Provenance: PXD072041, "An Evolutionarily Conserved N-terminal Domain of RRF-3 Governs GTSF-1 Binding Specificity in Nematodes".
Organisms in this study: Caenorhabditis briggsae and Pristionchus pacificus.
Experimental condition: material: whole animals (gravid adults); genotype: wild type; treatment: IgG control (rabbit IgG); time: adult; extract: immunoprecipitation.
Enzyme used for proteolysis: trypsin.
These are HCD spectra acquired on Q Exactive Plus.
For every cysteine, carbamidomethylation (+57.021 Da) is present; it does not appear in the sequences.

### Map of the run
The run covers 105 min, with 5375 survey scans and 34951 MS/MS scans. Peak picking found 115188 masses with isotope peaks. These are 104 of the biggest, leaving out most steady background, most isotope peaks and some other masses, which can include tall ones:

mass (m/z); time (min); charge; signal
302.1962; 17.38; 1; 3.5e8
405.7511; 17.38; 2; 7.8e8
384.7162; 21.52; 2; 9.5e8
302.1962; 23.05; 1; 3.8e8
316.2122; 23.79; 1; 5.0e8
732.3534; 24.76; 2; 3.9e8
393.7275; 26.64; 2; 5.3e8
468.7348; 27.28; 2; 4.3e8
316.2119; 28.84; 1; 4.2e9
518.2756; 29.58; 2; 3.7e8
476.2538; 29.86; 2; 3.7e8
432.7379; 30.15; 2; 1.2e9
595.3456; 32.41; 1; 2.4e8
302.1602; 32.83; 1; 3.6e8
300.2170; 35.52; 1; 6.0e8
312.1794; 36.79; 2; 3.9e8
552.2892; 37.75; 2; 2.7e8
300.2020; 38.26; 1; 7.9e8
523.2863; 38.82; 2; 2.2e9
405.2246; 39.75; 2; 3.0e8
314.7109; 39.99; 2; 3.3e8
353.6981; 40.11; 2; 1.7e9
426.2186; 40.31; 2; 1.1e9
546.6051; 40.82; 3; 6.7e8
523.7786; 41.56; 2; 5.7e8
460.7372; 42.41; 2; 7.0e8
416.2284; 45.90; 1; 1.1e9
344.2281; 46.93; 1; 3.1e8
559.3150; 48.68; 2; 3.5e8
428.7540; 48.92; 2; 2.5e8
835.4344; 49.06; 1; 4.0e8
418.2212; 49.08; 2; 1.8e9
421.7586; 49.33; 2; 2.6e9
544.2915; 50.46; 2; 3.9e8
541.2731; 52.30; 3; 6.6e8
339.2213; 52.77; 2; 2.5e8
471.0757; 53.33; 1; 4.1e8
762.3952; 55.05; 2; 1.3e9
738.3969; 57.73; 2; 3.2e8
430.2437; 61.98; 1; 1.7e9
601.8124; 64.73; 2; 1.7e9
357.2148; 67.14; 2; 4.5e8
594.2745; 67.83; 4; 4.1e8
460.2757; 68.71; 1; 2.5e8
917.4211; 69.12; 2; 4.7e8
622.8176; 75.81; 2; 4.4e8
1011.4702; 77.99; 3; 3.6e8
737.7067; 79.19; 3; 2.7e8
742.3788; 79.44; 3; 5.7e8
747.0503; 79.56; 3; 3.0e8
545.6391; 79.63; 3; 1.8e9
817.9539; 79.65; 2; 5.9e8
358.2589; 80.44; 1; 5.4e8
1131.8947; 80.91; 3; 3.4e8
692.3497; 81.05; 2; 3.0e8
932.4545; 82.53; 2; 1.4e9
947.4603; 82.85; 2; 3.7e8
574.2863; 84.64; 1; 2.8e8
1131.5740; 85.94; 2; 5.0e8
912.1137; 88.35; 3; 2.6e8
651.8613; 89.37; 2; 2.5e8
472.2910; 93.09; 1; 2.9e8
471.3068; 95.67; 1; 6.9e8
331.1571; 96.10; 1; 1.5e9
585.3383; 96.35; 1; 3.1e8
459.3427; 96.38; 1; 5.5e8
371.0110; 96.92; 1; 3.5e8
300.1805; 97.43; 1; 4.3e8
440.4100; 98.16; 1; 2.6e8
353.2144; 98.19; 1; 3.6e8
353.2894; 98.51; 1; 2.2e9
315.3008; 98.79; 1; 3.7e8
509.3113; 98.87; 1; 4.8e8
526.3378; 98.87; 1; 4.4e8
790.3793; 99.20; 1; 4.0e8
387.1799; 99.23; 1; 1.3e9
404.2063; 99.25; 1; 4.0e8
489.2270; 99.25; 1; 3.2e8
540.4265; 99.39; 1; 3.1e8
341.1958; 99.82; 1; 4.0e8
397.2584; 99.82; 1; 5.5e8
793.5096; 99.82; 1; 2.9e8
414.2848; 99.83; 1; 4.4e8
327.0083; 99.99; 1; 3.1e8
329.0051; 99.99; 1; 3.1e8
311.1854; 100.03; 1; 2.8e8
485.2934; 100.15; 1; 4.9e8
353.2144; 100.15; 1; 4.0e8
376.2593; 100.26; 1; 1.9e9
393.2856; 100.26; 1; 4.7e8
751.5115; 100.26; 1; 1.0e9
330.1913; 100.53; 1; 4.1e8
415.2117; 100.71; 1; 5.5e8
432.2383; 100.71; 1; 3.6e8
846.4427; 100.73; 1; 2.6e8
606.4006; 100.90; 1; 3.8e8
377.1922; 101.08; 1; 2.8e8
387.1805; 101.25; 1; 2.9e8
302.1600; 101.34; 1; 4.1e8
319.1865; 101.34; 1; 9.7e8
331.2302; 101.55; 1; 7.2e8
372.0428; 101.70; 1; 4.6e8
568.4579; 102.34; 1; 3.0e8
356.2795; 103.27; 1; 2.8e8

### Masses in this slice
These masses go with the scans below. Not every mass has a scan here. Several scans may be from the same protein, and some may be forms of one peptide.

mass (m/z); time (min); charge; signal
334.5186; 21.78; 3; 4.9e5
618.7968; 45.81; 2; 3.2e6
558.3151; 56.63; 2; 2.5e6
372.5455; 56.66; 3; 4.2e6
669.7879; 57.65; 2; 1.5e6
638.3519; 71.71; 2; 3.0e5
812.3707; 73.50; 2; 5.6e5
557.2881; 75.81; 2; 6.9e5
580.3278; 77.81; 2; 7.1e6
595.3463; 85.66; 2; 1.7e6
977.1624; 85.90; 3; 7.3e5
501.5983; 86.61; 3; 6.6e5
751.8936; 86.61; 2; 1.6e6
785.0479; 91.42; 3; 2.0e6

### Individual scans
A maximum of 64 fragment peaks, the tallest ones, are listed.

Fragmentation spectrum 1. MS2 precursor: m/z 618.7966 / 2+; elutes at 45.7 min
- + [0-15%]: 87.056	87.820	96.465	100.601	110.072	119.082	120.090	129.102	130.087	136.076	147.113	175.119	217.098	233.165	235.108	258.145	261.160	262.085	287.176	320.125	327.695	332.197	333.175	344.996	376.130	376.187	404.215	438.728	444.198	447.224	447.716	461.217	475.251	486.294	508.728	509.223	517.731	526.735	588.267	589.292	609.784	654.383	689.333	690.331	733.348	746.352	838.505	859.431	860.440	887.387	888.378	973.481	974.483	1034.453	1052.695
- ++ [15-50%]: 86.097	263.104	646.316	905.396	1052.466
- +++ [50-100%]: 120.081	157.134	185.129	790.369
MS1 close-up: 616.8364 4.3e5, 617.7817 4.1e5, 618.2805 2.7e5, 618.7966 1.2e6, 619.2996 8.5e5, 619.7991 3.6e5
Peaks accounted for: y(1) +K = 147.113, y(3) +GE = 333.175, y(4) +A = 404.215, y(5) +A = 475.251, y(6) +N = 589.292, y(7) +G = 646.316, y(8) +S = 733.348, y(9) +G = 790.369, y(10) +D = 905.396, y(11) +F = 1052.466, y(11)^2+ = 526.735, b(2) +AL = 185.129, b(3) +F = 332.197, b(4) +D = 447.224, y(1)-18 = 129.102, y(1)-17 = 130.087, y(2)-18 = 258.145, y(10)-17 = 888.378, y(10)-18^2+ = 444.198, y(11)-18 = 1034.453, y(11)-18^2+ = 517.731, b(10)-17 = 887.387, a(2) = 157.134, int(LF-28) = 233.165, int(FD-28) = 235.108, int(LF) = 261.160, int(FD) = 263.104, int(FDG) = 320.125, int(LFD) = 376.187, imm(L/I) = 86.097, imm(N) = 87.056, imm(F) = 120.081
Interpretation: ALFDGSGNAAGEK, 0.99
Source protein: V-type proton ATPase subunit (WBGene00101590, A0A2A6BL37, Pristionchus pacificus)

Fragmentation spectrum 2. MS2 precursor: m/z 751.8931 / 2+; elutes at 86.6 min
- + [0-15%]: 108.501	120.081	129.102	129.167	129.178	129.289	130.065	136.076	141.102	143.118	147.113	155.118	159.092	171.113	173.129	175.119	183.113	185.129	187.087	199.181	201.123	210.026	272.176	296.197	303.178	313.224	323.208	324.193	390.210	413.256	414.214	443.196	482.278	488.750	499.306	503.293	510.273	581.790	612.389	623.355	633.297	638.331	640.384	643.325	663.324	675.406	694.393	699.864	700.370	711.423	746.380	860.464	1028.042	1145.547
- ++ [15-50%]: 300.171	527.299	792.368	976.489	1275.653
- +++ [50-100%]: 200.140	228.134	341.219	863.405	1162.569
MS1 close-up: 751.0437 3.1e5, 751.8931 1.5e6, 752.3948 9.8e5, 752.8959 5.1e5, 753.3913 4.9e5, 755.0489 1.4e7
Peaks accounted for: y(1) +R = 175.119, y(2) +Q = 303.178, y(3) +S = 390.210, y(4) +I = 503.293, y(5) +C = 663.324, y(6) +E = 792.368, y(7) +A = 863.405, y(8) +I = 976.489, y(8)^2+ = 488.750, y(9) +W = 1162.569, y(9)^2+ = 581.790, y(10) +I = 1275.653, y(10)^2+ = 638.331, b(2) +NI = 228.134, b(3) +I = 341.219, b(4) +W = 527.299, b(5) +I = 640.384, b(6) +A = 711.423, y(9)-17 = 1145.547, b(3)-18 = 323.208, b(3)-17 = 324.193, b(4)-17 = 510.273, b(5)-17 = 623.355, b(6)-17 = 694.393, a(2) = 200.140, a(3) = 313.224, a(4) = 499.306, a(5) = 612.389, int(IS-28) = 173.129, int(IS-18) = 183.113, int(IA) = 185.129, int(IS) = 201.123, int(IW-28) = 272.176, int(IW) = 300.171, int(IIW) = 413.256, imm(W) = 159.092
Interpretation: NIIWIAECISQR, 0.99
Source protein: V-type proton ATPase subunit (WBGene00101590, A0A2A6BL37, Pristionchus pacificus)

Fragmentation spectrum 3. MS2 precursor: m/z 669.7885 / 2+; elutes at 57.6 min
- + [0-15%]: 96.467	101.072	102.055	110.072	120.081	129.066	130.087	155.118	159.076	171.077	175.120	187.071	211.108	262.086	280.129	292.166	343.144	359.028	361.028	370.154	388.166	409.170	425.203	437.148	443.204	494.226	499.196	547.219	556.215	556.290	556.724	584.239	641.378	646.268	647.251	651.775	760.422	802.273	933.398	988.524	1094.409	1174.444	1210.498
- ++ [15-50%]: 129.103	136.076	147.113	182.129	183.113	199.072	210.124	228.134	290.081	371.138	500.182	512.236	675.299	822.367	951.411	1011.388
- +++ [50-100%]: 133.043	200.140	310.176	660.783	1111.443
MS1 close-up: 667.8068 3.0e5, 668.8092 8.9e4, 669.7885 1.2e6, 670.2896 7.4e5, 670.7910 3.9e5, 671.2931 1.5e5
Peaks accounted for: y(1) +K = 147.113, y(2) +Y = 310.176, y(3) +D = 425.203, y(4) +S = 512.236, y(5) +Y = 675.299, y(6) +F = 822.367, y(7) +E = 951.411, y(8) +C = 1111.443, y(9) +V = 1210.498, b(2) +QV = 228.134, b(3) +C = 388.166, y(1)-18 = 129.103, y(1)-17 = 130.087, y(2)-18 = 292.166, y(4)-18 = 494.226, y(7)-18 = 933.398, y(8)-17 = 1094.409, y(8)-18^2+ = 547.219, b(2)-18 = 210.124, b(2)-17 = 211.108, b(3)-18 = 370.154, b(3)-17 = 371.138, b(4)-18 = 499.196, b(4)-17 = 500.182, b(5)-18 = 646.268, b(5)-17 = 647.251, b(8)-18 = 1011.388, b(9)-18 = 1174.444, a(1) = 101.072, a(2) = 200.140, p-18^2+ = 660.783, int(CE-28) = 262.086, int(CE) = 290.081, int(CEF) = 437.148, imm(E) = 102.055, imm(F) = 120.081, imm(C(cam)) = 133.043, imm(Y) = 136.076
Interpretation: QVCEFYSDYK, 0.99
Source protein: V-type proton ATPase subunit (WBGene00101590, A0A2A6BL37, Pristionchus pacificus)

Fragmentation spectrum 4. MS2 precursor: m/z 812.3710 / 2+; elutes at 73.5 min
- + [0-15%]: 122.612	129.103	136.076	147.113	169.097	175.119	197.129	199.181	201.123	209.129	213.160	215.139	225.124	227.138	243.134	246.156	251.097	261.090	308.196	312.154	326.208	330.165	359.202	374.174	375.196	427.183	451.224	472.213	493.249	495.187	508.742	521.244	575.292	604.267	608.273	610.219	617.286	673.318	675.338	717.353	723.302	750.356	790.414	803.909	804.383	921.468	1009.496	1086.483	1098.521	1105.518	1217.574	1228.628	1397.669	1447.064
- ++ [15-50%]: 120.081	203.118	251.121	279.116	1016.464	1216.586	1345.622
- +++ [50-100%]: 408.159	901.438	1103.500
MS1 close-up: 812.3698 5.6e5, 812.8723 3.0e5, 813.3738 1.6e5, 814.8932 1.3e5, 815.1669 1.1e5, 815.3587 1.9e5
Peaks accounted for: y(1) +R = 175.119, y(2) +A = 246.156, y(3) +E = 375.196, y(5) +ND = 604.267, y(6) +I = 717.353, y(7) +S = 804.383, y(8) +P = 901.438, y(8)^2+ = 451.224, y(9) +D = 1016.464, y(9)^2+ = 508.742, y(10) +S = 1103.500, y(11) +I = 1216.586, y(12) +E = 1345.622, y(12)^2+ = 673.318, b(2) +FM = 279.116, b(3) +E = 408.159, b(4) +I = 521.244, b(5) +S = 608.273, b(6) +D = 723.302, y(4)-18 = 472.213, y(10)-17 = 1086.483, a(2) = 251.121, a(4) = 493.249, int(IS) = 201.123, int(EI-28) = 215.139, int(EI-18) = 225.124, int(EI) = 243.134, int(ME) = 261.090, int(EIS-18) = 312.154, int(EIS) = 330.165, int(MEI) = 374.174, imm(F) = 120.081
Interpretation: FMEISDPSINDEAR, 0.99
Source protein: Uncharacterized protein (WBGene00204191, A0A2A6BNR5, Pristionchus pacificus)

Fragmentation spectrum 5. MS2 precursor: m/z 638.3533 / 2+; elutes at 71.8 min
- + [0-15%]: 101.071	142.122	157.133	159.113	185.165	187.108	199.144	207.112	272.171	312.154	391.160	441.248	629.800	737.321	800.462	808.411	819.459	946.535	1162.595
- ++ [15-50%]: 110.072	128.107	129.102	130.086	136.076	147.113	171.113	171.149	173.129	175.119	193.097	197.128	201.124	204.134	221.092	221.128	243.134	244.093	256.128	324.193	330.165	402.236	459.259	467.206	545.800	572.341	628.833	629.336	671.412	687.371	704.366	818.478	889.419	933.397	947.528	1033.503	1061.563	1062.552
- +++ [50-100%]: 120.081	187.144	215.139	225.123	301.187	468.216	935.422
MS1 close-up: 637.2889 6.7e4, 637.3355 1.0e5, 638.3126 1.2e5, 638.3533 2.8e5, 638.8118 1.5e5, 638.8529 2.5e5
Peaks accounted for: y(1) +K = 147.113, y(2) +G = 204.134, y(3) +P = 301.187, y(4) +T = 402.236, y(5) +G = 459.259, y(6) +I = 572.341, y(7) +V = 671.412, y(8) +F = 818.478, y(9) +Q = 946.535, y(10) +D = 1061.563, b(2) +LT = 215.139, b(3) +D = 330.165, b(6) +QFV = 704.366, y(1)-18 = 129.102, y(1)-17 = 130.086, y(2)-17 = 187.108, y(5)-18 = 441.248, y(8)-18 = 800.462, b(2)-18 = 197.128, b(3)-18 = 312.154, a(2) = 187.144, int(IG) = 171.113, int(DQ) = 244.093, int(GTP) = 256.128, int(DQF) = 391.160, imm(Q) = 101.071, imm(F) = 120.081
Interpretation: LTDQFVIGTPGK, 0.99
Source protein: RNA helicase (WBGene00112279, A0A2A6B8J9, Pristionchus pacificus)

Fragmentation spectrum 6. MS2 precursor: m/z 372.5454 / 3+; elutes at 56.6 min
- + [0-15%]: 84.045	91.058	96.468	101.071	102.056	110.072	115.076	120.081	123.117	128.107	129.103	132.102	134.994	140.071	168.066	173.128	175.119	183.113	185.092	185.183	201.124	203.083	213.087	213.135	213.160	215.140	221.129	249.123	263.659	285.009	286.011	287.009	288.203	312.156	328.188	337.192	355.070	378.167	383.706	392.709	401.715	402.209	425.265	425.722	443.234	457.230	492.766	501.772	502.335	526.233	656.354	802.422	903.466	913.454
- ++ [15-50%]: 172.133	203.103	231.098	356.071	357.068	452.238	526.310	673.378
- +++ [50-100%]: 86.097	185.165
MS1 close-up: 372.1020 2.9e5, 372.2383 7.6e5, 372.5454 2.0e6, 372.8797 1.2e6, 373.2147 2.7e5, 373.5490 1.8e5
Peaks accounted for: y(1) +R = 175.119, y(2) +L = 288.203, y(3) +H = 425.265, y(3)^2+ = 213.135, y(4) +T = 526.310, y(4)^2+ = 263.659, y(5) +F = 673.378, y(5)^2+ = 337.192, y(6) +E = 802.422, y(6)^2+ = 401.715, y(7) +T = 903.466, y(7)^2+ = 452.238, y(8)^2+ +V = 501.772, b(2) +LV = 213.160, y(5)-17 = 656.354, y(5)-18^2+ = 328.188, y(6)-18^2+ = 392.709, y(7)-18^2+ = 443.234, y(8)-18^2+ = 492.766, a(2) = 185.165, int(VT-28) = 173.128, int(VT-18) = 183.113, int(VT) = 201.124, int(TE-28) = 203.103, int(TE-18) = 213.087, int(FT-28) = 221.129, int(TE) = 231.098, int(FT) = 249.123, int(TEF) = 378.167, imm(E-18) = 84.045, imm(L/I) = 86.097, imm(E) = 102.056, imm(H) = 110.072, imm(F) = 120.081
Interpretation: LVTEFTHLR, 0.50 / LVTEFTHIR, 0.50
I/L variants: identical fragment masses.
Source protein: V-type proton ATPase subunit (WBGene00101590, A0A2A6BL37, Pristionchus pacificus)

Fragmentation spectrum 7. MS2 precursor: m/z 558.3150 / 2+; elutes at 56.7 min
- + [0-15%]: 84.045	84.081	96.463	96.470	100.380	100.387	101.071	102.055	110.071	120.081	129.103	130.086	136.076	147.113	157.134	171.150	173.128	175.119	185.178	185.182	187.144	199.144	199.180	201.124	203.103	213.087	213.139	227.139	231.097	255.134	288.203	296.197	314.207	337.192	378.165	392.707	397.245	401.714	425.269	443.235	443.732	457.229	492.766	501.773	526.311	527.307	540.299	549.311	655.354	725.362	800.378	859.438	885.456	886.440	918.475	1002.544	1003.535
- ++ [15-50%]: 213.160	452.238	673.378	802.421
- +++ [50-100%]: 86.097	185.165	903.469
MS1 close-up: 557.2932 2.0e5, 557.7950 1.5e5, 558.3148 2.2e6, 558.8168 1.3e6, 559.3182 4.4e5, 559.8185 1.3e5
Peaks accounted for: y(1) +R = 175.119, y(2) +L = 288.203, y(4) +TH = 526.311, y(5) +F = 673.378, y(5)^2+ = 337.192, y(6) +E = 802.421, y(6)^2+ = 401.714, y(7) +T = 903.469, y(7)^2+ = 452.238, y(8) +V = 1002.544, y(8)^2+ = 501.773, b(2) +LV = 213.160, b(3) +T = 314.207, y(6)-18^2+ = 392.707, y(7)-18 = 885.456, y(7)-17 = 886.440, y(7)-18^2+ = 443.235, y(8)-18^2+ = 492.766, b(3)-18 = 296.197, a(2) = 185.165, p-18^2+ = 549.311, int(VT-28) = 173.128, int(VT) = 201.124, int(TE-28) = 203.103, int(TE-18) = 213.087, int(TE) = 231.097, int(TEF) = 378.165, imm(E-18) = 84.045, imm(L/I) = 86.097, imm(E) = 102.055, imm(H) = 110.071, imm(F) = 120.081
Interpretation: LVTEFTHLR, 0.50 / LVTEFTHIR, 0.50
I/L variants: identical fragment masses.
Source protein: V-type proton ATPase subunit (WBGene00101590, A0A2A6BL37, Pristionchus pacificus)

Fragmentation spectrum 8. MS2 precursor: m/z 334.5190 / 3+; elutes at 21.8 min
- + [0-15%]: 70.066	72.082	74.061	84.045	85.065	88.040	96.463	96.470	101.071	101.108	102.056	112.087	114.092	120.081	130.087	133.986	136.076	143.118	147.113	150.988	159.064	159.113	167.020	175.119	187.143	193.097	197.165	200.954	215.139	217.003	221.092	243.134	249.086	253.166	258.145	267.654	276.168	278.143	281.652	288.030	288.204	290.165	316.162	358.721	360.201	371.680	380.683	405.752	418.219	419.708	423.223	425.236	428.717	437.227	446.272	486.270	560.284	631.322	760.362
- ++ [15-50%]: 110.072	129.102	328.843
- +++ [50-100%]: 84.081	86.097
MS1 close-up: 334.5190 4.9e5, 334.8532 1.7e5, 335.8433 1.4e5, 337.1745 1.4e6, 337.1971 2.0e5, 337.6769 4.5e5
Peaks accounted for: y(1) +K = 147.113, y(1)^2+ = 74.061, y(3) +FE = 423.223, y(4) +H = 560.284, y(5) +A = 631.322, y(5)^2+ = 316.162, y(6) +E = 760.362, y(6)^2+ = 380.683, y(7)^2+ +I = 437.227, b(5)^2+ = 290.165, y(1)-18 = 129.102, y(1)-17 = 130.087, y(2)-18 = 258.145, y(6)-18^2+ = 371.680, y(7)-17^2+ = 428.717, b(4)-17 = 425.236, b(5)-17^2+ = 281.652, b(7)-17^2+ = 419.708, a(1) = 101.108, p-17^3+ = 328.843, int(IE-28) = 215.139, int(IE) = 243.134, imm(E-18) = 84.045, imm(K-17) = 84.081, imm(L/I) = 86.097, imm(E) = 102.056, imm(H) = 110.072, imm(F) = 120.081
Interpretation: KIEAHFEK, 0.99
Source protein: RNA helicase (WBGene00112279, A0A2A6B8J9, Pristionchus pacificus)

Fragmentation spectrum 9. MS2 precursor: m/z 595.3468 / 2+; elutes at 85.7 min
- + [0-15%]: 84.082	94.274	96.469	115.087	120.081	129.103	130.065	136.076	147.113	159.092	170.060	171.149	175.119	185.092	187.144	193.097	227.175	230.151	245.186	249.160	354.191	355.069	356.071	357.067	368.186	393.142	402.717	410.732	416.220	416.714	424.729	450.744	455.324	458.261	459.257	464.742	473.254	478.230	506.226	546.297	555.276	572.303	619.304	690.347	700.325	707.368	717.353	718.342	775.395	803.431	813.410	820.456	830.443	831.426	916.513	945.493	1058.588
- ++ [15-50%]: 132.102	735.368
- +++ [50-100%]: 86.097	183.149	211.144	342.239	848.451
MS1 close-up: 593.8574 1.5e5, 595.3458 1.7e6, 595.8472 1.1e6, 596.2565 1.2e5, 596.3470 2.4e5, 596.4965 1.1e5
Peaks accounted for: y(1) +L = 132.102, y(2) +I = 245.186, y(3) +P = 342.239, y(4) +I = 455.324, b(2) +TK = 230.151, b(4) +ID = 458.261, b(5) +N = 572.303, b(6) +Y = 735.368, b(6)^2+ = 368.186, b(7) +I = 848.451, b(7)^2+ = 424.729, b(8)^2+ +P = 473.254, b(9) +I = 1058.588, y(2)-18 = 227.175, b(5)-17 = 555.276, b(6)-18 = 717.353, b(6)-17 = 718.342, b(7)-18 = 830.443, b(7)-17 = 831.426, b(7)-17^2+ = 416.220, b(8)-17^2+ = 464.742, a(6) = 707.368, a(7) = 820.456, int(IP-28) = 183.149, int(IP) = 211.144, int(DNY) = 393.142, int(IDNY) = 506.226, imm(K-17) = 84.082, imm(L/I) = 86.097, imm(Y) = 136.076
Interpretation: TKIDNYIPIL, 0.99
Source protein: V-type proton ATPase subunit (WBGene00101590, A0A2A6BL37, Pristionchus pacificus)

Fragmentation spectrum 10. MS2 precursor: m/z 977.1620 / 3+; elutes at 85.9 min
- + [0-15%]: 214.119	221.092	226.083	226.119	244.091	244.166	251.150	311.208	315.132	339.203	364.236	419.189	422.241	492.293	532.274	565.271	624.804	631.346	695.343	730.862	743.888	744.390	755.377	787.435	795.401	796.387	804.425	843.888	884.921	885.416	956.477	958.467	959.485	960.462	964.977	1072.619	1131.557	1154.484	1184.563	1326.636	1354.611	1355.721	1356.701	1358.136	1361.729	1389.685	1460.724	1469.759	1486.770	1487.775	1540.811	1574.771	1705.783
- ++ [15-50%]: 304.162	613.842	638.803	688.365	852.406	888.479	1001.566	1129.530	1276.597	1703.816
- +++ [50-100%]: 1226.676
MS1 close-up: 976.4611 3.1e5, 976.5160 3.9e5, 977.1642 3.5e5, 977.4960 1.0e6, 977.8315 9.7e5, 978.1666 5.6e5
Peaks accounted for: y(2) +ER = 304.162, y(3) +D = 419.189, y(4) +I = 532.274, y(5) +V = 631.346, y(6) +G = 688.365, y(7) +V = 787.435, y(8) +T = 888.479, y(9) +I = 1001.566, y(12) +PGA = 1226.676, y(12)^2+ = 613.842, y(13) +E = 1355.721, y(14) +N = 1469.759, y(15) +A = 1540.811, b(2) +LH = 251.150, b(3) +I = 364.236, b(4) +Q = 492.293, b(7) +STD = 795.401, b(8) +Y = 958.467, b(10) +GN = 1129.530, b(10)^2+ = 565.271, b(11) +F = 1276.597, b(11)^2+ = 638.803, b(12) +L = 1389.685, b(12)^2+ = 695.343, b(13) +A = 1460.724, b(13)^2+ = 730.862, b(14) +N = 1574.771, b(15) +E = 1703.816, b(15)^2+ = 852.406, b(18)^2+ +PGA = 964.977, b(15)-17^2+ = 843.888, int(YG) = 221.092, int(NE-18) = 226.083, int(PGA) = 226.119, int(NE) = 244.091, int(ANE) = 315.132, int(PGAI) = 339.203
Interpretation: LHIQSTDYGNFLANEPGAITVGVIDER, 0.99
Source protein: V-type proton ATPase subunit (WBGene00101590, A0A2A6BL37, Pristionchus pacificus)

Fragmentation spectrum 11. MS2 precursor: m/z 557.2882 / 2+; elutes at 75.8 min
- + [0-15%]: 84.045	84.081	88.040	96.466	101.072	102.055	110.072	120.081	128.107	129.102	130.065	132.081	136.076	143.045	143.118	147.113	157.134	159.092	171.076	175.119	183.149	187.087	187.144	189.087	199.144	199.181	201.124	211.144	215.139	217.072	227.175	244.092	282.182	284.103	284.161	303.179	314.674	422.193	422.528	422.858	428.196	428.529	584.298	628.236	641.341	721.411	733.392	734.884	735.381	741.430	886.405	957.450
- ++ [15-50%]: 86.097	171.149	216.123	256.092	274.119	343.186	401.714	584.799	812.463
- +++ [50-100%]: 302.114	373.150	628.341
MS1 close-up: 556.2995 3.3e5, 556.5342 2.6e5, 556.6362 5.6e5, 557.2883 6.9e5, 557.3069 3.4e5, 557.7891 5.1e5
Peaks accounted for: y(1) +R = 175.119, y(2) +Q = 303.179, y(5) +PVE = 628.341, y(5)^2+ = 314.674, y(6) +I = 741.430, y(7) +A = 812.463, b(2) +DW = 302.114, b(3) +A = 373.150, b(2)-18 = 284.103, a(1) = 88.040, a(2) = 274.119, int(IP-28) = 183.149, int(IP) = 211.144, int(AIP) = 282.182, imm(E-18) = 84.045, imm(L/I) = 86.097, imm(Q) = 101.072, imm(E) = 102.055, imm(W) = 159.092
Interpretation: DWAIPVEQR, 0.98
Source protein: Uncharacterized protein (WBGene00204191, A0A2A6BNR5, Pristionchus pacificus)

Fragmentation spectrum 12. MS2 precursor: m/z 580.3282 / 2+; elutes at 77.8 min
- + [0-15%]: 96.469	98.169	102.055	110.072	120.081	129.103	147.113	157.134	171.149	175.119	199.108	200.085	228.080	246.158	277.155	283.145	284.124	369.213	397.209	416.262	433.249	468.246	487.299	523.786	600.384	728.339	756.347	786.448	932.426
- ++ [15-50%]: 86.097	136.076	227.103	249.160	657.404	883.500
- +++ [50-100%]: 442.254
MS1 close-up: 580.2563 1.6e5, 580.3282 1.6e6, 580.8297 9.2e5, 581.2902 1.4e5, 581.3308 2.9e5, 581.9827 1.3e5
Peaks accounted for: y(1) +R = 175.119, y(2) +A = 246.158, y(4) +GL = 416.262, y(5) +A = 487.299, y(6) +L = 600.384, y(7) +G = 657.404, y(8) +E = 786.448, y(9) +P = 883.500, y(9)^2+ = 442.254, y(10)^2+ +Y = 523.786, b(2) +LY = 277.155, y(9)-18^2+ = 433.249, a(2) = 249.160, int(PE-28) = 199.108, int(PE) = 227.103, int(PEG) = 284.124, int(PEGL) = 397.209, int(PEGLA) = 468.246, imm(L/I) = 86.097, imm(E) = 102.055, imm(Y) = 136.076
Interpretation: LYPEGLAGLAR, 0.99
Source protein: V-type proton ATPase subunit (WBGene00101590, A0A2A6BL37, Pristionchus pacificus)

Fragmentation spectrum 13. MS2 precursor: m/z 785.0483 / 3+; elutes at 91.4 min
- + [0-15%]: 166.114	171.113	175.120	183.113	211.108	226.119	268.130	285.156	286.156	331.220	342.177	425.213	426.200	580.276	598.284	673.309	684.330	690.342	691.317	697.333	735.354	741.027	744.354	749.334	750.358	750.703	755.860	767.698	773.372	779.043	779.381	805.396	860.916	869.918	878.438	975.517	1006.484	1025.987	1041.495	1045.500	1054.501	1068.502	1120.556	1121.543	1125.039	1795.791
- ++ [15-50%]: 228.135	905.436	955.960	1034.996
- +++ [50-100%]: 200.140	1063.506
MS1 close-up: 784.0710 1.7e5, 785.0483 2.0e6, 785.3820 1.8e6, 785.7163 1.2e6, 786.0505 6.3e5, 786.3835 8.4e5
Peaks accounted for: y(1) +R = 175.120, y(2) +R = 331.220, y(2)^2+ = 166.114, y(11)^2+ = 690.342, y(12)^2+ +M = 755.860, y(13)^2+ +V = 805.396, y(14)^2+ +E = 869.918, y(15)^2+ +A = 905.436, y(16)^2+ +T = 955.960, y(17)^2+ +T = 1006.484, y(18)^2+ +G = 1034.996, y(19)^2+ +G = 1063.506, b(2) +NL = 228.135, b(3) +G = 285.156, b(4) +G = 342.177, b(8) = 744.354, y(14)-18^2+ = 860.916, y(18)-18^2+ = 1025.987, y(19)-18^2+ = 1054.501, b(2)-17 = 211.108, b(3)-17 = 268.130, b(5)-18 = 425.213, b(5)-17 = 426.200, b(7)-17 = 598.284, a(2) = 200.140, p-18^3+ = 779.043, p-17^3+ = 779.381, int(LG) = 171.113
Interpretation: NLGGTTAEVMCEILAFEADRR, 0.99
Source protein: V-type proton ATPase subunit (WBGene00101590, A0A2A6BL37, Pristionchus pacificus)

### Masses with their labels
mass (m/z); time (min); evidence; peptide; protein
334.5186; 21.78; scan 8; KIEAHFEK; RNA helicase (A0A2A6B8J9)
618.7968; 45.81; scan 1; ALFDGSGNAAGEK; V-type proton ATPase subunit (A0A2A6BL37)
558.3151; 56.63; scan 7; LVTEFTHLR (I or L uncertain); V-type proton ATPase subunit (A0A2A6BL37)
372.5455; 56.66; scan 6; LVTEFTHLR (I or L uncertain); V-type proton ATPase subunit (A0A2A6BL37)
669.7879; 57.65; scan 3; QVCEFYSDYK; V-type proton ATPase subunit (A0A2A6BL37)
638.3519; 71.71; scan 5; LTDQFVIGTPGK; RNA helicase (A0A2A6B8J9)
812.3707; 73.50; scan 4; FMEISDPSINDEAR; Uncharacterized protein (A0A2A6BNR5)
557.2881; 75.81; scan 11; DWAIPVEQR; Uncharacterized protein (A0A2A6BNR5)
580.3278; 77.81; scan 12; LYPEGLAGLAR; V-type proton ATPase subunit (A0A2A6BL37)
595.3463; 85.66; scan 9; TKIDNYIPIL; V-type proton ATPase subunit (A0A2A6BL37)
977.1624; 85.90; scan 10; LHIQSTDYGNFLANEPGAITVGVIDER; V-type proton ATPase subunit (A0A2A6BL37)
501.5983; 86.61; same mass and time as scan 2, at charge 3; NIIWIAECISQR; V-type proton ATPase subunit (A0A2A6BL37)
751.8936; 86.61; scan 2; NIIWIAECISQR; V-type proton ATPase subunit (A0A2A6BL37)
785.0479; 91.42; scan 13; NLGGTTAEVMCEILAFEADRR; V-type proton ATPase subunit (A0A2A6BL37)

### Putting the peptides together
- Scans 1, 2, 3, 6, 7, 9, 10, 12 and 13: 8 peptides of V-type proton ATPase subunit (WBGene00101590, A0A2A6BL37, Pristionchus pacificus). These scans cover residues 44-70, 75-83, 196-216, 244-254, 263-285, 326-337 and 340-349 of its 349 residues.
- Scans 4 and 11: 2 peptides of Uncharacterized protein (WBGene00204191, A0A2A6BNR5, Pristionchus pacificus). These scans cover residues 35-43 and 96-109 of its 1332 residues.
- Scans 5 and 8: 2 peptides of RNA helicase (WBGene00112279, A0A2A6B8J9, Pristionchus pacificus). These scans cover residues 379-390 and 629-636 of its 655 residues.